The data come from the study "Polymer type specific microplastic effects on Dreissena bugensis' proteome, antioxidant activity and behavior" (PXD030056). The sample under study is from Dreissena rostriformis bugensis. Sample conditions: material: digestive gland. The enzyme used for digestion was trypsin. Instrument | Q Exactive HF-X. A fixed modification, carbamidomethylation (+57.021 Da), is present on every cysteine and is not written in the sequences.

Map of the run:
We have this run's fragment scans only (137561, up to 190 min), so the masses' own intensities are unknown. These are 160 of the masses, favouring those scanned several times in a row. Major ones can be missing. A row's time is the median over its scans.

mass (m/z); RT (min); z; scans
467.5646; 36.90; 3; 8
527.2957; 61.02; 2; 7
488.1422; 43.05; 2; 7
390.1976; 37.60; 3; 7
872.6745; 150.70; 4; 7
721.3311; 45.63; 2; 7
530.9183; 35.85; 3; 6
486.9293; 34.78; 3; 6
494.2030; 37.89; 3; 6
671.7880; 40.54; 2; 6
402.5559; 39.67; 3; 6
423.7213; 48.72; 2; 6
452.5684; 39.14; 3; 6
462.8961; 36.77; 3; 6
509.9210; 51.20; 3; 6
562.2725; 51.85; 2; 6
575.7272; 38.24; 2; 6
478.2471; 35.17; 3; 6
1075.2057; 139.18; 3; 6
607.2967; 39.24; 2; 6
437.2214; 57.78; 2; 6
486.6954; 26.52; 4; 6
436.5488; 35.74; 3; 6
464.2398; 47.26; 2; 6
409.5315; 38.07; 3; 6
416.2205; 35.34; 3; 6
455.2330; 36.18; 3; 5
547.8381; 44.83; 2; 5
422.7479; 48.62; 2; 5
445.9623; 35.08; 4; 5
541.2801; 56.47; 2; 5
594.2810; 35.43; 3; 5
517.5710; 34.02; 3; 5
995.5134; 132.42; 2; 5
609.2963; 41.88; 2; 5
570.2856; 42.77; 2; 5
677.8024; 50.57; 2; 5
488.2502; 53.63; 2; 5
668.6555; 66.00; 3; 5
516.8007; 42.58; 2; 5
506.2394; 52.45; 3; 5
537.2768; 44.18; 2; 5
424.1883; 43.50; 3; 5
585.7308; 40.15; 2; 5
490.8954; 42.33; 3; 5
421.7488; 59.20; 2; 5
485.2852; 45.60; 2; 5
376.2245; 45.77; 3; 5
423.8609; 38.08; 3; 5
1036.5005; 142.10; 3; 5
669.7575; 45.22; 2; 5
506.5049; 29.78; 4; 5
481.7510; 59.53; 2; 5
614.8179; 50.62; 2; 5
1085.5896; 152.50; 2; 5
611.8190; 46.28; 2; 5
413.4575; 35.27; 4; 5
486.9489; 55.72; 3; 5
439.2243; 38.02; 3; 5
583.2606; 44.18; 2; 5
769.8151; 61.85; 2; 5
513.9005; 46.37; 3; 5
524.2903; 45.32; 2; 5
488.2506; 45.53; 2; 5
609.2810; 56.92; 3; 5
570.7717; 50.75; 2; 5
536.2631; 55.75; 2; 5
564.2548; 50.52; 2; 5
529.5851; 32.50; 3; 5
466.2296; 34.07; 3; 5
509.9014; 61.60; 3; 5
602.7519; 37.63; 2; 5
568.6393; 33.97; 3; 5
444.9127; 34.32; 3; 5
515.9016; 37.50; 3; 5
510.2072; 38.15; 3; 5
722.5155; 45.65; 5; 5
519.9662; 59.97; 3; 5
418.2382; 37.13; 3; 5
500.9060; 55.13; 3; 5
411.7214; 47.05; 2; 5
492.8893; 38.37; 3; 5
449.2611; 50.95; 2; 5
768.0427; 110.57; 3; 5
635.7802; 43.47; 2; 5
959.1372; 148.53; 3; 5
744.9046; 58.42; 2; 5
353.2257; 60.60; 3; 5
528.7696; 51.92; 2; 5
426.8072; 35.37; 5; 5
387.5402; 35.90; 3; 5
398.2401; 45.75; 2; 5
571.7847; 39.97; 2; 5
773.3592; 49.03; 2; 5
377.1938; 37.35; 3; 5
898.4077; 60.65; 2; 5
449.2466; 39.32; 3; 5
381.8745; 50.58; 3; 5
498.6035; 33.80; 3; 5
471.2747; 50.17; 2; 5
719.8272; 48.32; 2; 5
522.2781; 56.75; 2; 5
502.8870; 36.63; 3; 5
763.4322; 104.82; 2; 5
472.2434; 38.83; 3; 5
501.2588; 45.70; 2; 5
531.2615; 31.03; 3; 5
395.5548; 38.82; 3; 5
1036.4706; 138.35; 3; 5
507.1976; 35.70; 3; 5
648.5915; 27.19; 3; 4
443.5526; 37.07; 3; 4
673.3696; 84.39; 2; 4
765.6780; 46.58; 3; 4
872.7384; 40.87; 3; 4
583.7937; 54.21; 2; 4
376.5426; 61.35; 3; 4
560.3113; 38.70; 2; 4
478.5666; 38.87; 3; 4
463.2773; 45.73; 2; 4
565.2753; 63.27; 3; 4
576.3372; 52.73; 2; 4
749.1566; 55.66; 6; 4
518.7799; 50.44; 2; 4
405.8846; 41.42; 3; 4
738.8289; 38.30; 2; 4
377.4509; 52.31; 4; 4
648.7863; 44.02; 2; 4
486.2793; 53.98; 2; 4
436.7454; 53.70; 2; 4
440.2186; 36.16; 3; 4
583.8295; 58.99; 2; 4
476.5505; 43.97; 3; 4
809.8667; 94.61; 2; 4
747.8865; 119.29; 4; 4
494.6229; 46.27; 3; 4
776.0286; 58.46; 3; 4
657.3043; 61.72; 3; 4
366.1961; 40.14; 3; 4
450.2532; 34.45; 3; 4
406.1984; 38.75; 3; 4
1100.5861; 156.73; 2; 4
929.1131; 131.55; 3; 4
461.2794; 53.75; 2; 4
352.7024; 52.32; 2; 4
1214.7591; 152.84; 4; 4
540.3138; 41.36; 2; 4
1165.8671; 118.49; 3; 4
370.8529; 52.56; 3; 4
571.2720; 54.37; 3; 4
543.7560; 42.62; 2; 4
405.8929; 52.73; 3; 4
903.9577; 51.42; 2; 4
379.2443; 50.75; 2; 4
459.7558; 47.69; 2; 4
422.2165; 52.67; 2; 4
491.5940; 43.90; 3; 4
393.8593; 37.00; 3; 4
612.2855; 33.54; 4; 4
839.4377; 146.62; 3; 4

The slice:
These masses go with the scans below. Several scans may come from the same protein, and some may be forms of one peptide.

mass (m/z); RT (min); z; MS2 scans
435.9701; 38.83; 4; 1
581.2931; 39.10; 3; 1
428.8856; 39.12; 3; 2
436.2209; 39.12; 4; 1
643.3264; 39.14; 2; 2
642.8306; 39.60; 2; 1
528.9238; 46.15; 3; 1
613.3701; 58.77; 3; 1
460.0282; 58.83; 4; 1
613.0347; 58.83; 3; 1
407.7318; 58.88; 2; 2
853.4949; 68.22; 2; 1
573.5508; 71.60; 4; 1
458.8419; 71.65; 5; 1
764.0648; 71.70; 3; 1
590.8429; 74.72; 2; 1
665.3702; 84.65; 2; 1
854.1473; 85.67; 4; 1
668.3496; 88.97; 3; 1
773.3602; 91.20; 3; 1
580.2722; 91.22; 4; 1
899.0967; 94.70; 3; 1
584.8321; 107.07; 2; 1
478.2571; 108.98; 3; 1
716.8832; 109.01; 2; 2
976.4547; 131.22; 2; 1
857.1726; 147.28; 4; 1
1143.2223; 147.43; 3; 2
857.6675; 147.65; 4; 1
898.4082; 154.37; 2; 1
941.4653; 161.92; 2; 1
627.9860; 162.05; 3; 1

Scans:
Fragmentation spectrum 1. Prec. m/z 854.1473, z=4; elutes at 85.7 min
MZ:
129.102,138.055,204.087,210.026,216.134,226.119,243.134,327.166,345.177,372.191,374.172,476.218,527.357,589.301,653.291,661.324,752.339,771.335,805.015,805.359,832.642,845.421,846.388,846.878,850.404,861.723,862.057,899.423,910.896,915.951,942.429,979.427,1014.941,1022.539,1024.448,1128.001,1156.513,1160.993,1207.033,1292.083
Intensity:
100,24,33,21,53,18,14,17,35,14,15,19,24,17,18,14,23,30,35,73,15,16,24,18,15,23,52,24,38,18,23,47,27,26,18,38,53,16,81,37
What each peak is:
mz,ion
216.134,b2
243.134,internal-IE
327.166,b3-H2O
345.177,b3
374.172,internal-EMI
476.218,b4
589.301,b5
653.291,y16(3+)
752.339,y19(3+)
771.335,y20(3+)
805.015,y21(3+)
846.388,y14(2+)
861.723,y23(3+)
862.057,y23(3+) iso1
899.423,y24(3+)
910.896,y15(2+)
942.429,y25(3+)
979.427,y16(2+)
1014.941,y17(2+)
1128.001,y19(2+)
1156.513,y20(2+)
1207.033,y21(2+)
1292.083,y23(2+)
Proposed sequence: SKEMIELGITGPEAHEM[Oxidation]CRPEEVEGEAVNR
P(correct): 0.90

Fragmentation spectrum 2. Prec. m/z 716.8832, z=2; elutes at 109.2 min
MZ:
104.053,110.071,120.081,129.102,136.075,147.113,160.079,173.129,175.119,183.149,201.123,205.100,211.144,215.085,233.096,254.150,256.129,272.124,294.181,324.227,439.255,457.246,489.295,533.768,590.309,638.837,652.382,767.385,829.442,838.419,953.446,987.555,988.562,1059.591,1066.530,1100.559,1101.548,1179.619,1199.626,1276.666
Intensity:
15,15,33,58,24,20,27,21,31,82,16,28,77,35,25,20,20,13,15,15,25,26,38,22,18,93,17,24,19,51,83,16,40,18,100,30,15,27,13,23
What each peak is:
mz,ion
129.102,a2
136.075,imm Y
175.119,y1
183.149,internal-PL-CO
211.144,internal-PL
254.150,b3
324.227,internal-PLL
439.255,internal-PLLD
489.295,y3
533.768,y8(2+)
590.309,y9(2+)
638.837,y10(2+)
767.385,y5
829.442,b8
838.419,y6
953.446,y7
1066.530,y8
1179.619,y9
1276.666,y10
Proposed sequence: GVPLLDAYDKWR
P(correct): 0.99

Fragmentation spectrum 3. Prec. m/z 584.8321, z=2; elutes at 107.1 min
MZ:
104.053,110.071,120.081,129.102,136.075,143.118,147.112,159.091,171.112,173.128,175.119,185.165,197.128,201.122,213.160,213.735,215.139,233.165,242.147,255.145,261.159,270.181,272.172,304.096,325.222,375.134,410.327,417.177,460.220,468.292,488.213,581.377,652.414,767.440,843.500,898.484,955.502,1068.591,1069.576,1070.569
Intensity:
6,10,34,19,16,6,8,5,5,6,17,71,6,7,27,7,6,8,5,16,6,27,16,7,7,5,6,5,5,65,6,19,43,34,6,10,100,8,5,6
What each peak is:
mz,ion
104.053,imm M
143.118,internal-LG-CO
171.112,internal-LG
175.119,y1
185.165,a2
197.128,internal-PV
213.160,b2
255.145,y2-NH3
270.181,b3
272.172,y2
304.096,internal-GMD
375.134,internal-GMDA
417.177,internal-LGMD
468.292,y4
581.377,y5
652.414,y6
767.440,y7
898.484,y8
955.502,y9
1068.591,y10
Proposed sequence: VLGMDALPVPR picked at isotope +1
P(correct): 0.99

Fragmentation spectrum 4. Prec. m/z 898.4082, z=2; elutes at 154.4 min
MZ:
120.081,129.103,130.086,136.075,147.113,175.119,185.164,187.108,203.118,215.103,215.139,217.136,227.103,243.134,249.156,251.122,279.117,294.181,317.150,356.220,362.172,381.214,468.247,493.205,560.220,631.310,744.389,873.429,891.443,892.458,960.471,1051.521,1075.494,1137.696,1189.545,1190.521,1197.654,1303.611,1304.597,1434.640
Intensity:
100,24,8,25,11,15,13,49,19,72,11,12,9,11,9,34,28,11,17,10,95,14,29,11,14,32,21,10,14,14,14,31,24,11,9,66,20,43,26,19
What each peak is: nothing assigned
Proposed sequence: unknown

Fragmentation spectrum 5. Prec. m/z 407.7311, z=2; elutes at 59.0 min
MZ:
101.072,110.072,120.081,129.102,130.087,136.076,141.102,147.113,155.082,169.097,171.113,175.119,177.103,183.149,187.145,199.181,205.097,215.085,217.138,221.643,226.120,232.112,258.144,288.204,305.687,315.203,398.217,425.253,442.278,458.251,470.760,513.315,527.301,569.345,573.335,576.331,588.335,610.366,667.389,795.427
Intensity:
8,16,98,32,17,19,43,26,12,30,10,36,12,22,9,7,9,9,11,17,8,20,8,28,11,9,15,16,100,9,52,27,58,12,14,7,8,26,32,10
What each peak is:
mz,ion
120.081,imm F
141.102,internal-PA-CO
155.082,internal-GP
169.097,internal-PA
171.113,internal-GI
175.119,y1
177.103,a2
205.097,b2
221.643,y4(2+)
226.120,internal-GPA
288.204,y2
305.687,y6(2+)
425.253,y4-NH3
442.278,y4
513.315,y5
610.366,y6
667.389,y7
Proposed sequence: FGPAPGIR
P(correct): 0.99

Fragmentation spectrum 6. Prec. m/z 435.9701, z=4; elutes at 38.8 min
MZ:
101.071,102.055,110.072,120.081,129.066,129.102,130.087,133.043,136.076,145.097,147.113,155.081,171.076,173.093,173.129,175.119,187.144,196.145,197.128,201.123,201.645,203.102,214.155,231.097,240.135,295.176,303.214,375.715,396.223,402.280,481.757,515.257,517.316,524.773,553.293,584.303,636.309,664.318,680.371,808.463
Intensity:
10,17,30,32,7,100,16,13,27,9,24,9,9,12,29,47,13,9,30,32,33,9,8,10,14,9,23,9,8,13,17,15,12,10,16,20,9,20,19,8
What each peak is:
mz,ion
101.071,a1
102.055,imm E
133.043,imm C(cam)
136.076,imm Y
175.119,y1
201.645,y3(2+)
214.155,a2
295.176,b3-H2O
303.214,y2
396.223,b4-H2O
402.280,y3
517.316,y4
524.773,y8-H2O(2+)
584.303,y9(2+)
664.318,y10(2+)
680.371,y5
808.463,y6
Proposed sequence: QLATCTEEKYDVKR
P(correct): 0.99

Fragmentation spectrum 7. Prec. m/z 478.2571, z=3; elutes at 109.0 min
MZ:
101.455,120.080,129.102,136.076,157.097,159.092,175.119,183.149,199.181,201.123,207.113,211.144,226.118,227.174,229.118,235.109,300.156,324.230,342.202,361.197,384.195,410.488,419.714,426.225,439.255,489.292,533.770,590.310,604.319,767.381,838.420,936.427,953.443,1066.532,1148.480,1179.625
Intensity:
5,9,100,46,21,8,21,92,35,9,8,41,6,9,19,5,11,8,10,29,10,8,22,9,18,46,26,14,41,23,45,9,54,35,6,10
Same neutral mass as scan 2, at another charge and at about the same time. Recurring here: scan 2's y3, y5, y6, y7, y8, y8(2+), y9 and y9(2+).
What each peak is:
mz,ion
129.102,a2
136.076,imm Y
157.097,b2
159.092,imm W
175.119,y1
183.149,internal-PL-CO
199.181,internal-LL-CO
201.123,internal-LD-CO
207.113,internal-AY-CO
211.144,internal-PL
227.174,internal-LL
229.118,internal-LD
235.109,internal-AY
300.156,internal-LDA
324.230,internal-PLL
342.202,internal-LLD
361.197,y2
384.195,y5(2+)
419.714,y6(2+)
426.225,y10(3+)
439.255,internal-PLLD
489.292,y3
533.770,y8(2+)
590.310,y9(2+)
604.319,y4
767.381,y5
838.420,y6
936.427,y7-NH3
953.443,y7
1066.532,y8
1179.625,y9
Proposed sequence: GVPLLDAYDKWR
P(correct): 0.99

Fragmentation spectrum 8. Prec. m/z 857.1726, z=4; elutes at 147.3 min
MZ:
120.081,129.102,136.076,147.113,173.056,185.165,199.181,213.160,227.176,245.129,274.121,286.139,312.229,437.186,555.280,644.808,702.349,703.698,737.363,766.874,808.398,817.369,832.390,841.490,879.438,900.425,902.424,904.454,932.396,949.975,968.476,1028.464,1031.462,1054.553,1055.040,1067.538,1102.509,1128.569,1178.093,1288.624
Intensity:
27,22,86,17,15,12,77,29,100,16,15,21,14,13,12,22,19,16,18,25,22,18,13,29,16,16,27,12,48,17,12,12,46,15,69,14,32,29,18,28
What each peak is:
mz,ion
120.081,imm F
129.102,y1-H2O
136.076,imm Y
147.113,y1
199.181,a2
227.176,b2
245.129,internal-PF
286.139,internal-GID
437.186,internal-FMGT
555.280,y5
702.349,y6
817.369,y7
932.396,y8
1031.462,y9
1102.509,y10
Proposed sequence: LIIPGGIDTHTHM[Oxidation]QLPFMGTFAVDDFYSGTK
P(correct): 0.50
Alternative assignments: LIIPGGIDTHTHMQLPFM[Oxidation]GTFAVDDFYSGTK, 0.40
These differ only in where the modification sits.

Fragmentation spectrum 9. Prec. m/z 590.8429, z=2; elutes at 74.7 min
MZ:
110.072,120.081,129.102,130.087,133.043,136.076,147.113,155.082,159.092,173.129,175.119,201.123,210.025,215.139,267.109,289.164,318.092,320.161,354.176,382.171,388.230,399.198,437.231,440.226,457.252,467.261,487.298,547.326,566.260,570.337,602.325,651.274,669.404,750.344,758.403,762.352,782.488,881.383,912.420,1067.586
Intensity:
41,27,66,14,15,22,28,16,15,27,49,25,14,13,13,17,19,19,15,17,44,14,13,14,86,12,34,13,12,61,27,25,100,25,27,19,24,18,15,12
What each peak is:
mz,ion
175.119,y1
382.171,b4-NH3
399.198,b4
440.226,y5-NH3
457.252,y5
570.337,y6
669.404,y7
782.488,y8
1067.586,y11
Proposed sequence: IGNNLVIPGGAR
P(correct): 0.99

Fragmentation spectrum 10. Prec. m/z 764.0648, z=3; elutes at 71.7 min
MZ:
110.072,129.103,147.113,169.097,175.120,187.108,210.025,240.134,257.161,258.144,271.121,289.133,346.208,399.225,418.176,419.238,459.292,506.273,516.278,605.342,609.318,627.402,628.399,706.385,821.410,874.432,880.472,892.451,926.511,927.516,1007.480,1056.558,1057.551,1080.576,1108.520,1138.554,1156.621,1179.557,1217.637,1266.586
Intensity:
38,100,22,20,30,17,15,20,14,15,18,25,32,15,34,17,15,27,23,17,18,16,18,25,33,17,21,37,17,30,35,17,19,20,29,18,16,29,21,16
What each peak is:
mz,ion
110.072,imm H
129.103,y1-H2O
147.113,y1
257.161,y2-H2O
258.144,y2-NH3
271.121,b2-H2O
289.133,b2
346.208,y3
418.176,b3
459.292,y4
609.318,y11(2+)
880.472,y17(2+)
1080.576,y10
1217.637,y11
Proposed sequence: CKELGALAMVHAENGHLIAQK
P(correct): 0.90

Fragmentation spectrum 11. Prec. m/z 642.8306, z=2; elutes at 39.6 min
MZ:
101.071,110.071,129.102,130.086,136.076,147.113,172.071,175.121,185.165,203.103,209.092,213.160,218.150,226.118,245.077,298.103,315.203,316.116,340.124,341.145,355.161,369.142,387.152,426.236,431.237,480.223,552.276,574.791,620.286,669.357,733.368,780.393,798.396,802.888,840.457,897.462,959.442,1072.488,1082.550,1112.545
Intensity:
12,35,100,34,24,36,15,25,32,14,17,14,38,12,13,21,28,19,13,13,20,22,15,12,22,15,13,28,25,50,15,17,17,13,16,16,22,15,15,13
What each peak is:
mz,ion
110.071,imm H
129.102,y1-H2O
130.086,y1-NH3
147.113,y1
185.165,a2
213.160,b2
218.150,y2
340.124,internal-SDH
552.276,b5
620.286,y6
733.368,y7
1072.488,y10
Proposed sequence: LVSDHIAESDAK
P(correct): 0.90

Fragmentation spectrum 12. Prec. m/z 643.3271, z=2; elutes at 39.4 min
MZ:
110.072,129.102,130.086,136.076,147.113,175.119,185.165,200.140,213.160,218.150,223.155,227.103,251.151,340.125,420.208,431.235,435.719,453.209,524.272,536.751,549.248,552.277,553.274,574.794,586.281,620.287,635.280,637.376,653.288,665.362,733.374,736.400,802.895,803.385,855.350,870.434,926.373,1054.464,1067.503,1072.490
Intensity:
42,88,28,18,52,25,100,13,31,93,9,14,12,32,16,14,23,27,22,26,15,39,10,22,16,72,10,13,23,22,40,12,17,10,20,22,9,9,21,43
What each peak is:
mz,ion
110.072,imm H
129.102,y1-H2O
130.086,y1-NH3
147.113,y1
185.165,a2
200.140,y2-H2O
213.160,b2
218.150,y2
223.155,internal-HI-CO
251.151,internal-HI
340.125,internal-SDH
420.208,y4
435.719,y8(2+)
453.209,internal-SDHI
536.751,y10(2+)
549.248,y5
552.277,b5
586.281,y11(2+)
620.287,y6
665.362,b6
733.374,y7
736.400,b7
870.434,y8
1067.503,b10
1072.490,y10
Proposed sequence: LVSDHIAESDAK picked at isotope +1
P(correct): 0.99

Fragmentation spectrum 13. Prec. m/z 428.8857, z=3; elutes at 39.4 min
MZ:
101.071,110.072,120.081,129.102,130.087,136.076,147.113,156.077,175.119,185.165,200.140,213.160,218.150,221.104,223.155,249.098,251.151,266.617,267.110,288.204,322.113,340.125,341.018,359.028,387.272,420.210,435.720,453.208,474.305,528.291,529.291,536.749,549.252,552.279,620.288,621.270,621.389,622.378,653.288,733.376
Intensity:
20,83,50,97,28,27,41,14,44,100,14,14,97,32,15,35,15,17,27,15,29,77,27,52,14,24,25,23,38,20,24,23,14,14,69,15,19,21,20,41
The same neutral mass as scan 11, at another charge and at about the same time. Recurring here: that scan's b2, b5, y1, y2, y6 and y7.
What each peak is:
mz,ion
110.072,imm H
129.102,y1-H2O
130.087,y1-NH3
147.113,y1
185.165,a2
200.140,y2-H2O
213.160,b2
218.150,y2
223.155,internal-HI-CO
251.151,internal-HI
266.617,y5-NH3(2+)
322.113,internal-SDH-H2O
340.125,internal-SDH
420.210,y4
435.720,y8(2+)
453.208,internal-SDHI
536.749,y10(2+)
549.252,y5
552.279,b5
620.288,y6
733.376,y7
Proposed sequence: LVSDHIAESDAK
P(correct): 0.99

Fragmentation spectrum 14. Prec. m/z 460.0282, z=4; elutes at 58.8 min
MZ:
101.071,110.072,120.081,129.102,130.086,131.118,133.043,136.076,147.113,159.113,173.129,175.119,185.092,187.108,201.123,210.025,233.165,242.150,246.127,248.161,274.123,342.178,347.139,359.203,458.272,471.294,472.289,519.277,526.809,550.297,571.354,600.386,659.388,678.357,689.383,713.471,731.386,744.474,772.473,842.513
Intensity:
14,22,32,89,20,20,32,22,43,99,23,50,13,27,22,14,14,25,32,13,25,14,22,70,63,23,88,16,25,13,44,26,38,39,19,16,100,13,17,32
What each peak is:
mz,ion
101.071,imm Q
129.102,b2(2+)
175.119,y1
471.294,b4
472.289,y4
526.809,y9-NH3(2+)
600.386,y5
713.471,y6
842.513,y7
Proposed sequence: KKVDPSLQVEIKPSIR
P(correct): 0.90

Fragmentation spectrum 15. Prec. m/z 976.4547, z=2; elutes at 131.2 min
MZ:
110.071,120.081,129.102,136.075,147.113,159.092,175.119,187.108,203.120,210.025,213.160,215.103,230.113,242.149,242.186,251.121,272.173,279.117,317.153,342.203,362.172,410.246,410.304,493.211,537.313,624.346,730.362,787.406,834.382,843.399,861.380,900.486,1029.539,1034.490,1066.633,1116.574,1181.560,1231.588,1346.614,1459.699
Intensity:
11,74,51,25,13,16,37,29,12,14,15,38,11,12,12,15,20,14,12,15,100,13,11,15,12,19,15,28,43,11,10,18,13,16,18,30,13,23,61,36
What each peak is: nothing assigned
Proposed sequence: no confident match

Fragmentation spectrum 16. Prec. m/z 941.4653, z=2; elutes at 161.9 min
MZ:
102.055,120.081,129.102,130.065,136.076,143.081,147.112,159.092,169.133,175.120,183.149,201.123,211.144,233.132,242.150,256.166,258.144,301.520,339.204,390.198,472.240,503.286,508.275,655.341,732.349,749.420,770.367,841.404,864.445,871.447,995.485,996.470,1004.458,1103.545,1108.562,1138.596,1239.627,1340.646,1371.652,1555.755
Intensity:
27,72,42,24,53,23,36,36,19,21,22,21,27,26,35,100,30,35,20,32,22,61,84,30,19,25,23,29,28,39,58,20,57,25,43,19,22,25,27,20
What each peak is:
mz,ion
120.081,imm F
129.102,y1-H2O
143.081,b2
147.112,y1
242.150,internal-LAG
256.166,b3
258.144,y2-NH3
390.198,y3
503.286,y4
749.420,y6
864.445,y7
995.485,y8
1108.562,y9
1239.627,y10
1340.646,y11
1555.755,y14
Proposed sequence: AALAGGTTMIMDFVLDQK
P(correct): 0.90

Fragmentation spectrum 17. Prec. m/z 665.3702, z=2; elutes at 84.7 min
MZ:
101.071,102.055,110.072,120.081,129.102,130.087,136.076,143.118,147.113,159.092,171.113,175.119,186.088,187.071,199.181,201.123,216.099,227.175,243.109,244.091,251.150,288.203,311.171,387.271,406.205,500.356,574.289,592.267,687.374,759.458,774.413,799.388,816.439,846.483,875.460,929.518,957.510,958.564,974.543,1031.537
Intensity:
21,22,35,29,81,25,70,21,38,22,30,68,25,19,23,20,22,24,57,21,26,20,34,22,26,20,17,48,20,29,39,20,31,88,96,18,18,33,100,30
What each peak is:
mz,ion
101.071,imm Q
175.119,y1
186.088,b2
243.109,b3
288.203,y2
387.271,y3
500.356,y4
759.458,y6
846.483,y7
957.510,y8-NH3
974.543,y8
Proposed sequence: ANGLQSCVIVIR
P(correct): 0.99

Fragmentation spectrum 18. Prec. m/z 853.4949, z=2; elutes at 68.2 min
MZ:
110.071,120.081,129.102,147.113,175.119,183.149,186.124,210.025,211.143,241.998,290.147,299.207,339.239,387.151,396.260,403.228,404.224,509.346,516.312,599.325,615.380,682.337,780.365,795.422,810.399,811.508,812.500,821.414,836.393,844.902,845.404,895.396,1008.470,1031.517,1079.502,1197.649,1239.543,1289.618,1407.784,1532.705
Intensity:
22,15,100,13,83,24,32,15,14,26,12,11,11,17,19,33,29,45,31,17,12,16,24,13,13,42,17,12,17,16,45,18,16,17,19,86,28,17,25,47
What each peak is: nothing assigned
Proposed sequence: not identified

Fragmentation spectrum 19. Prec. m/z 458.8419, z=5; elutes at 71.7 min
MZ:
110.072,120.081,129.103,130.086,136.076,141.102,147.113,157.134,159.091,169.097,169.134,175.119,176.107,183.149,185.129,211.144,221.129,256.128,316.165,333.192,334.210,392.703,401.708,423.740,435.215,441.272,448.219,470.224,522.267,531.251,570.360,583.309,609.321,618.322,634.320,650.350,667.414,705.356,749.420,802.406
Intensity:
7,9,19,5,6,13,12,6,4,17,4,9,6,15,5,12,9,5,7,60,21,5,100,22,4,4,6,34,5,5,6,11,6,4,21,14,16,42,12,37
What each peak is:
mz,ion
110.072,imm H
129.103,y1-H2O
130.086,y1-NH3
147.113,y1
531.251,b4
609.321,y11(2+)
650.350,y12-NH3(2+)
749.420,y7-NH3
Proposed sequence: CKELGALAMVHAENGHLIAQK
P(correct): 0.60

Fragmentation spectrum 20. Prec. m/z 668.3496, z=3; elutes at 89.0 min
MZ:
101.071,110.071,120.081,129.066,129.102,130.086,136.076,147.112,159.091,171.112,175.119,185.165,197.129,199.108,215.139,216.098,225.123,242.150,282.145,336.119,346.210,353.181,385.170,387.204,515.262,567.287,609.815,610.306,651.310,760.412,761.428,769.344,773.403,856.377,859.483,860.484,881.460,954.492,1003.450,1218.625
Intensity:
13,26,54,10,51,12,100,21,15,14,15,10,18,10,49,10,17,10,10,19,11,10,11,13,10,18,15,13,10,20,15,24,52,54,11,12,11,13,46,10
What each peak is:
mz,ion
101.071,imm Q
110.071,imm H
129.102,y1-H2O
130.086,y1-NH3
147.112,y1
215.139,a2
225.123,b2-H2O
242.150,internal-LGA
282.145,b3-H2O
346.210,y3
353.181,b4-H2O
387.204,internal-ALAM
609.815,y11(2+)
1218.625,y11
Proposed sequence: ELGALAMVHAEN[Deamidated]GHLIAQK
P(correct): 0.45

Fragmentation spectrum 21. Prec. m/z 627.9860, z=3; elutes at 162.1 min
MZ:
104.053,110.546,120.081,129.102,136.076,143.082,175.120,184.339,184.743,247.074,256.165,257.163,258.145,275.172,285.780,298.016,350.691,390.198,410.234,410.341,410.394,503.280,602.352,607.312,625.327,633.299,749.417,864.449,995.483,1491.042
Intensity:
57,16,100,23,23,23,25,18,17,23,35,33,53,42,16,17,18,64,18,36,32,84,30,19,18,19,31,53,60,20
Same neutral mass as scan 16, at another charge and at about the same time. The peaks in common include scan 16's b2, b3, y3, y4, y6, y7 and y8.
What each peak is:
mz,ion
104.053,imm M
120.081,imm F
129.102,y1-H2O
143.082,b2
247.074,internal-MD
256.165,b3
257.163,y2-H2O
258.145,y2-NH3
275.172,y2
390.198,y3
503.280,y4
602.352,y5
625.327,b8-H2O
749.417,y6
864.449,y7
995.483,y8
Proposed sequence: AALAGGTTMIMDFVLDQK
P(correct): 0.99

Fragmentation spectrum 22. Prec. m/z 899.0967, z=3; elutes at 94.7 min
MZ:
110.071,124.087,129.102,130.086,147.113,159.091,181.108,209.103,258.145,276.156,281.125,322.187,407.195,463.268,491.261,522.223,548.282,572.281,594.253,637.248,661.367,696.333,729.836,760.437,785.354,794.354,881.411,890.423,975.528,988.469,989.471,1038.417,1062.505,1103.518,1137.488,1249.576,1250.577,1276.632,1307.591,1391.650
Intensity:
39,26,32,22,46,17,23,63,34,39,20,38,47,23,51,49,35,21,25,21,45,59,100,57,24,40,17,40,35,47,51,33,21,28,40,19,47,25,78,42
What each peak is:
mz,ion
110.071,imm H
129.102,y1-H2O
130.086,y1-NH3
147.113,y1
181.108,a2
209.103,b2
258.145,y2-H2O
276.156,y2
572.281,b5
594.253,y5
1062.505,y18(2+)
Proposed sequence: HASIYPNEEELQHVQNIVSACEK
P(correct): 0.60

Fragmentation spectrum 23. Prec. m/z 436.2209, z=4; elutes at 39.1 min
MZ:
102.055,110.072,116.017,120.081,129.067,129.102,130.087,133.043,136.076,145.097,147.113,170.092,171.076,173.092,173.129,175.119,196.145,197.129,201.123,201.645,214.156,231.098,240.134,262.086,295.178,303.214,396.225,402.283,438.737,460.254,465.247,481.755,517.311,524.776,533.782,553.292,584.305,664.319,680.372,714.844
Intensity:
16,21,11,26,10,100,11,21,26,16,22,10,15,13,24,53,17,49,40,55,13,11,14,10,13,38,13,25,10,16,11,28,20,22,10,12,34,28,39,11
What each peak is:
mz,ion
102.055,imm E
133.043,imm C(cam)
136.076,imm Y
145.097,internal-AT-CO
173.092,internal-AT
175.119,y1
201.645,y3(2+)
214.156,a2
231.098,internal-TE
262.086,internal-TC
295.178,b3-H2O
303.214,y2
396.225,b4-H2O
402.283,y3
460.254,y7-H2O(2+)
517.311,y4
524.776,y8-H2O(2+)
533.782,y8(2+)
584.305,y9(2+)
664.319,y10(2+)
680.372,y5
714.844,y11(2+)
Proposed sequence: QLATCTEEKYDVKR picked at isotope +1
P(correct): 0.99

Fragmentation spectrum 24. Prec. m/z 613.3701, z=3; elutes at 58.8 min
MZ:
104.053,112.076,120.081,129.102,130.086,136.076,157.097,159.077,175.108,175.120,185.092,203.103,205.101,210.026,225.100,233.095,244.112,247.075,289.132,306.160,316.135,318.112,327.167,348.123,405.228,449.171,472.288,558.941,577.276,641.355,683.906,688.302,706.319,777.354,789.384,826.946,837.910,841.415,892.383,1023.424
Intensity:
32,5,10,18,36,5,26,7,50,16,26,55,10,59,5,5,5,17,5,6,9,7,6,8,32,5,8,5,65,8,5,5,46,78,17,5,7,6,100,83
What each peak is:
mz,ion
129.102,b2(2+)
175.120,y1
472.288,y4
683.906,y12(2+)
Proposed sequence: KKVDPSLQVEIKPSIR picked at isotope +1
P(correct): 0.55

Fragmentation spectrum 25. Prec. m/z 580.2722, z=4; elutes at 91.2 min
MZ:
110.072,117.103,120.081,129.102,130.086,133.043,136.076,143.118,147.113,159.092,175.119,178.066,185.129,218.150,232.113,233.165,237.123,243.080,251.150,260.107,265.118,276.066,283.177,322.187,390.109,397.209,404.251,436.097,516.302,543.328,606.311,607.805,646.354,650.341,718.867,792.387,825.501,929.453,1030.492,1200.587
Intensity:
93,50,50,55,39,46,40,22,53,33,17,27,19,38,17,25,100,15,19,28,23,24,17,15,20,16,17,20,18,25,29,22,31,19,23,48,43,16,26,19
What each peak is:
mz,ion
110.072,imm H
129.102,y1-H2O
130.086,y1-NH3
133.043,imm C(cam)
136.076,imm Y
147.113,y1
159.092,imm W
185.129,internal-AL
218.150,y2
232.113,a2
251.150,internal-LH
260.107,b2
276.066,internal-CD
322.187,internal-ALH
404.251,y4
436.097,internal-CCD
606.311,y6
650.341,y12(2+)
718.867,y13(2+)
792.387,y7
929.453,y8
1030.492,y9
1200.587,y11
Proposed sequence: VCCDYALHVAVTHWSDSVAK
P(correct): 0.99

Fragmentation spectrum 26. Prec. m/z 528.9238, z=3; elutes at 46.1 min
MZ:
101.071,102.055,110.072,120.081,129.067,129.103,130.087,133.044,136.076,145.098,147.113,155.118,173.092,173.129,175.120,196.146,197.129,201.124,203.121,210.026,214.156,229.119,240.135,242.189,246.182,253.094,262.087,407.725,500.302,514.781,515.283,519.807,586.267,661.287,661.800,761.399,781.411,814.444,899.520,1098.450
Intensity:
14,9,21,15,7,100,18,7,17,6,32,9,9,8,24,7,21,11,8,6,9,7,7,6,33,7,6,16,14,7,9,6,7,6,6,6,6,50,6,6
Relative to scan 6, this peptide measures about 156.10 Da lighter. Shifted by that mass, divided by the ion's charge: that scan's y2 to 147.113 (y1 here), y3 to 246.182 (y2 here), y10(2+) to 586.267 (y9(2+) here).
What each peak is:
mz,ion
101.071,a1
102.055,imm E
129.103,y1-H2O
130.087,y1-NH3
133.044,imm C(cam)
136.076,imm Y
147.113,y1
214.156,a2
246.182,y2
586.267,y9(2+)
661.287,b11-H2O(2+)
781.411,y6
Proposed sequence: QLATCTEEKYDVK
P(correct): 0.90

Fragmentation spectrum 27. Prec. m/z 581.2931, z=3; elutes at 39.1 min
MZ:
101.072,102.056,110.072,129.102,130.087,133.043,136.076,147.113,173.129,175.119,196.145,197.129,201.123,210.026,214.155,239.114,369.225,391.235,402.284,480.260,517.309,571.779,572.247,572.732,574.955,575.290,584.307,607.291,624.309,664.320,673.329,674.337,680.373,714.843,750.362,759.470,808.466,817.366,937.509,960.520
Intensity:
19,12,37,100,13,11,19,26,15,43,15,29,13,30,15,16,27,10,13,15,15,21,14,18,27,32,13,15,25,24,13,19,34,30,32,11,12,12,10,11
What each peak is:
mz,ion
101.072,a1
102.056,imm E
133.043,imm C(cam)
136.076,imm Y
175.119,y1
214.155,a2
402.284,y3
517.309,y4
574.955,p-H2O(3+)
575.290,p-H2O(3+) iso1
584.307,y9(2+)
664.320,y10(2+)
680.373,y5
714.843,y11(2+)
750.362,y12(2+)
808.466,y6
937.509,y7
Proposed sequence: QLATCTEEKYDVKR picked at isotope +1
P(correct): 0.99

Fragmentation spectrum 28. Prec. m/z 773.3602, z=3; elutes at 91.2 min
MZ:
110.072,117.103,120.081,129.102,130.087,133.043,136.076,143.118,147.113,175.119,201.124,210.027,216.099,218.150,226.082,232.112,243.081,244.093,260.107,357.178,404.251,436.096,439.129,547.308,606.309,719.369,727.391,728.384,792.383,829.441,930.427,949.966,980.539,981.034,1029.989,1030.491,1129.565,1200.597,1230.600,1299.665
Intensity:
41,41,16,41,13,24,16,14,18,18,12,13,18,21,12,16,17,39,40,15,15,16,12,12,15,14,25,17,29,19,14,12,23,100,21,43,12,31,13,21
The same neutral mass as scan 25, at another charge and at about the same time. Recurring here: that scan's b2, y1, y2, y4, y6, y7, y9 and y11.
What each peak is:
mz,ion
110.072,imm H
129.102,y1-H2O
130.087,y1-NH3
133.043,imm C(cam)
136.076,imm Y
147.113,y1
201.124,y2-NH3
218.150,y2
232.112,a2
260.107,b2
404.251,y4
436.096,internal-CCD
439.129,internal-CDY
606.309,y6
792.383,y7
949.966,y17(2+)
1029.989,y18(2+)
1030.491,y9
1129.565,y10
1200.597,y11
1299.665,y12
Proposed sequence: VCCDYALHVAVTHWSDSVAK
P(correct): 0.99

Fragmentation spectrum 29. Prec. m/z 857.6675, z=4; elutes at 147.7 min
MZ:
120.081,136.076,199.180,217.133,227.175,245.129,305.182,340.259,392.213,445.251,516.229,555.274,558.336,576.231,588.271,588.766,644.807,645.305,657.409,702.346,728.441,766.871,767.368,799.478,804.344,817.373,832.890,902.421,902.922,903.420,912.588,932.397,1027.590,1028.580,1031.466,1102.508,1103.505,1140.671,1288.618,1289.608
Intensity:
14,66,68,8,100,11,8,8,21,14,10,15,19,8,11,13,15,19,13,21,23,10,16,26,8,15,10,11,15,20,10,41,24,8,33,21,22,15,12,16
What each peak is:
mz,ion
120.081,imm F
136.076,imm Y
199.180,a2
217.133,internal-PF-CO
227.175,b2
245.129,internal-PF
305.182,y3
340.259,b3
392.213,y4
555.274,y5
702.346,y6
817.373,y7
932.397,y8
1031.466,y9
1102.508,y10
1103.505,y10 iso1
Proposed sequence: LIIP[Oxidation]GGIDTHTHMQLPFMGTFAVDDFYSGTK picked at isotope +2
P(correct): 0.40
Alternative assignments: LIIPGGIDTHTHM[Oxidation]QLPFMGTFAVDDFYSGTK picked at isotope +2, 0.20; LIIPGGIDTHTHMQLPFM[Oxidation]GTFAVDDFYSGTK picked at isotope +2, 0.20
These differ only in where the modification sits.

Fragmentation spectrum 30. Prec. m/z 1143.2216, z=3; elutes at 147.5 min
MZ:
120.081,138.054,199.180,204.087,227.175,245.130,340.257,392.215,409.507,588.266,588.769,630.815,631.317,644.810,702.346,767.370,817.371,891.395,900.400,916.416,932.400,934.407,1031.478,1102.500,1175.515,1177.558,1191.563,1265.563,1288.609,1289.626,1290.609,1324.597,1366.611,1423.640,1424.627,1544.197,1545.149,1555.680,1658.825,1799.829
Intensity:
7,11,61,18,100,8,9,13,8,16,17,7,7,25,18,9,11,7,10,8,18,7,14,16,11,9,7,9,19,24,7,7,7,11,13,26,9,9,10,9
What each peak is:
mz,ion
120.081,imm F
199.180,a2
227.175,b2
245.130,internal-PF
340.257,b3
392.215,y4
702.346,y6
817.371,y7
932.400,y8
1031.478,y9
1102.500,y10
1265.563,y22-NH3(2+)
1324.597,y23(2+)
1544.197,y28(2+)
Proposed sequence: LIIPGGIDTHTHM[Oxidation]Q[Deamidated]LPFMGTFAVDDFYSGTK picked at isotope +1
P(correct): 0.70
Alternative assignments: LIIP[Oxidation]GGIDTHTHMQLPFMGTFAVDDFYSGTK picked at isotope +2, 0.15

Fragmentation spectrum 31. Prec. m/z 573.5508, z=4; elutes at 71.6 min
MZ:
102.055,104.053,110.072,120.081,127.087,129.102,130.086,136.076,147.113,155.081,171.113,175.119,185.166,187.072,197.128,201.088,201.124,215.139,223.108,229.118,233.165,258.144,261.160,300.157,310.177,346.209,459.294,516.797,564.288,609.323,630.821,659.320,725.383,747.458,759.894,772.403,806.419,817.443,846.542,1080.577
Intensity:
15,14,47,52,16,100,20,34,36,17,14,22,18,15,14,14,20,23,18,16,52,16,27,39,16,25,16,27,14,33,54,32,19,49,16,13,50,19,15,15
What each peak is:
mz,ion
102.055,imm E
104.053,imm M
110.072,imm H
129.102,y1-H2O
130.086,y1-NH3
147.113,y1
258.144,y2-NH3
300.157,internal-ELG
346.209,y3
459.294,y4
609.323,y11(2+)
659.320,b6
759.894,y14(2+)
772.403,b7
1080.577,y10
Proposed sequence: CKELGALAMVHAENGHLIAQK picked at isotope +1
P(correct): 0.90

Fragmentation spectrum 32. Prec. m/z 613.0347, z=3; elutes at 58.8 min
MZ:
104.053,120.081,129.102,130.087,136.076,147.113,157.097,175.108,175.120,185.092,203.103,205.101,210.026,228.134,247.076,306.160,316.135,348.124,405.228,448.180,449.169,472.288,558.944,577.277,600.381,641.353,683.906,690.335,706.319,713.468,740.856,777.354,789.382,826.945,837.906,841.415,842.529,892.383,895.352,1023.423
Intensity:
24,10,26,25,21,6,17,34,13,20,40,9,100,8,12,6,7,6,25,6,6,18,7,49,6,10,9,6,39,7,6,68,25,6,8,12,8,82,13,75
Same neutral mass as scan 14, in a different charge state and at about the same time. Recurring here: scan 14's b2(2+), y1, y4, y5 and y6.
What each peak is:
mz,ion
129.102,b2(2+)
175.120,y1
228.134,y4-NH3(2+)
472.288,y4
600.381,y5
683.906,y12(2+)
713.468,y6
Proposed sequence: KKVDPSLQVEIKPSIR
P(correct): 0.90

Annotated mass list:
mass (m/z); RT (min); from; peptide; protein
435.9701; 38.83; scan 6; QLATCTEEKYDVKR; DZF domain-containing protein (A0A9D4QNK2)
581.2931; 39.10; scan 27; QLATCTEEKYDVKR picked at isotope +1; DZF domain-containing protein (A0A9D4QNK2)
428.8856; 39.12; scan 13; LVSDHIAESDAK; DZF domain-containing protein (A0A9D4QNK2)
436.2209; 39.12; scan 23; QLATCTEEKYDVKR picked at isotope +1; DZF domain-containing protein (A0A9D4QNK2)
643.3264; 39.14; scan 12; LVSDHIAESDAK picked at isotope +1; DZF domain-containing protein (A0A9D4QNK2)
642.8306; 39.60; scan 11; LVSDHIAESDAK; DZF domain-containing protein (A0A9D4QNK2)
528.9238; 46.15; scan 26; QLATCTEEKYDVK; DZF domain-containing protein (A0A9D4QNK2)
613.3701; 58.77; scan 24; KKVDPSLQVEIKPSIR picked at isotope +1 (uncertain); DZF domain-containing protein (A0A9D4QNK2), if the peptide is right
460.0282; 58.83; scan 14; KKVDPSLQVEIKPSIR; DZF domain-containing protein (A0A9D4QNK2)
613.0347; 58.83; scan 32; KKVDPSLQVEIKPSIR; DZF domain-containing protein (A0A9D4QNK2)
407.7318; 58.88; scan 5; FGPAPGIR; DZF domain-containing protein (A0A9D4QNK2)
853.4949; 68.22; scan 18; unknown; -
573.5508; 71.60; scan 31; CKELGALAMVHAENGHLIAQK picked at isotope +1; dihydropyrimidinase (A0A9D4MVN4)
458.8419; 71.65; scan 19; CKELGALAMVHAENGHLIAQK (uncertain); dihydropyrimidinase (A0A9D4MVN4), if the peptide is right
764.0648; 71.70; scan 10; CKELGALAMVHAENGHLIAQK; dihydropyrimidinase (A0A9D4MVN4)
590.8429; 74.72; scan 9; IGNNLVIPGGAR; dihydropyrimidinase (A0A9D4MVN4)
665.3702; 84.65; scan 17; ANGLQSCVIVIR; DZF domain-containing protein (A0A9D4QNK2)
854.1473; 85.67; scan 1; SKEMIELGITGPEAHEM[Oxidation]CRPEEVEGEAVNR; dihydropyrimidinase (A0A9D4MVN4)
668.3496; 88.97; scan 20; ELGALAMVHAEN[Deamidated]GHLIAQK (only a guess); dihydropyrimidinase (A0A9D4MVN4), if the peptide is right
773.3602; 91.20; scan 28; VCCDYALHVAVTHWSDSVAK; dihydropyrimidinase (A0A9D4MVN4)
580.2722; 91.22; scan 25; VCCDYALHVAVTHWSDSVAK; dihydropyrimidinase (A0A9D4MVN4)
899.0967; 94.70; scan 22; HASIYPNEEELQHVQNIVSACEK (uncertain); DZF domain-containing protein (A0A9D4QNK2), if the peptide is right
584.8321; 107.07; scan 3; VLGMDALPVPR picked at isotope +1; DZF domain-containing protein (A0A9D4QNK2)
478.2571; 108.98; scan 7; GVPLLDAYDKWR; dihydropyrimidinase (A0A9D4MVN4)
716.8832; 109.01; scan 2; GVPLLDAYDKWR; dihydropyrimidinase (A0A9D4MVN4)
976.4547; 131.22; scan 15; unknown; -
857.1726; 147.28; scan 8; LIIPGGIDTHTHM[Oxidation]QLPFMGTFAVDDFYSGTK (site uncertain); dihydropyrimidinase (A0A9D4MVN4)
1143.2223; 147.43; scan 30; LIIPGGIDTHTHM[Oxidation]Q[Deamidated]LPFMGTFAVDDFYSGTK picked at isotope +1 (uncertain); dihydropyrimidinase (A0A9D4MVN4), if the peptide is right
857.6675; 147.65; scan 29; LIIP[Oxidation]GGIDTHTHMQLPFMGTFAVDDFYSGTK picked at isotope +2 (only a guess); dihydropyrimidinase (A0A9D4MVN4), if the peptide is right
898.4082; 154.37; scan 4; unknown; -
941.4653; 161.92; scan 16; AALAGGTTMIMDFVLDQK; dihydropyrimidinase (A0A9D4MVN4)
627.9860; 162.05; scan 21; AALAGGTTMIMDFVLDQK; dihydropyrimidinase (A0A9D4MVN4)

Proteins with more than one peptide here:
- Scans 1, 2, 7, 8, 9, 10, 16, 21, 25, 28 and 31: 7 peptides of dihydropyrimidinase (DPMN_006551, A0A9D4MVN4, Dreissena polymorpha). These scans cover residues 35-46, 54-114, 121-140 and 178-228 of its 574 residues. Scans 19, 20, 29 and 30 may belong here too.
- Scans 3, 5, 6, 11, 12, 13, 14, 17, 23, 26, 27 and 32: 7 peptides of DZF domain-containing protein (DPMN_110979, A0A9D4QNK2, Dreissena polymorpha). These scans cover residues 465-480, 541-548, 588-599, 702-715, 786-797 and 899-909 of its 949 residues. Scans 22 and 24 may belong here too.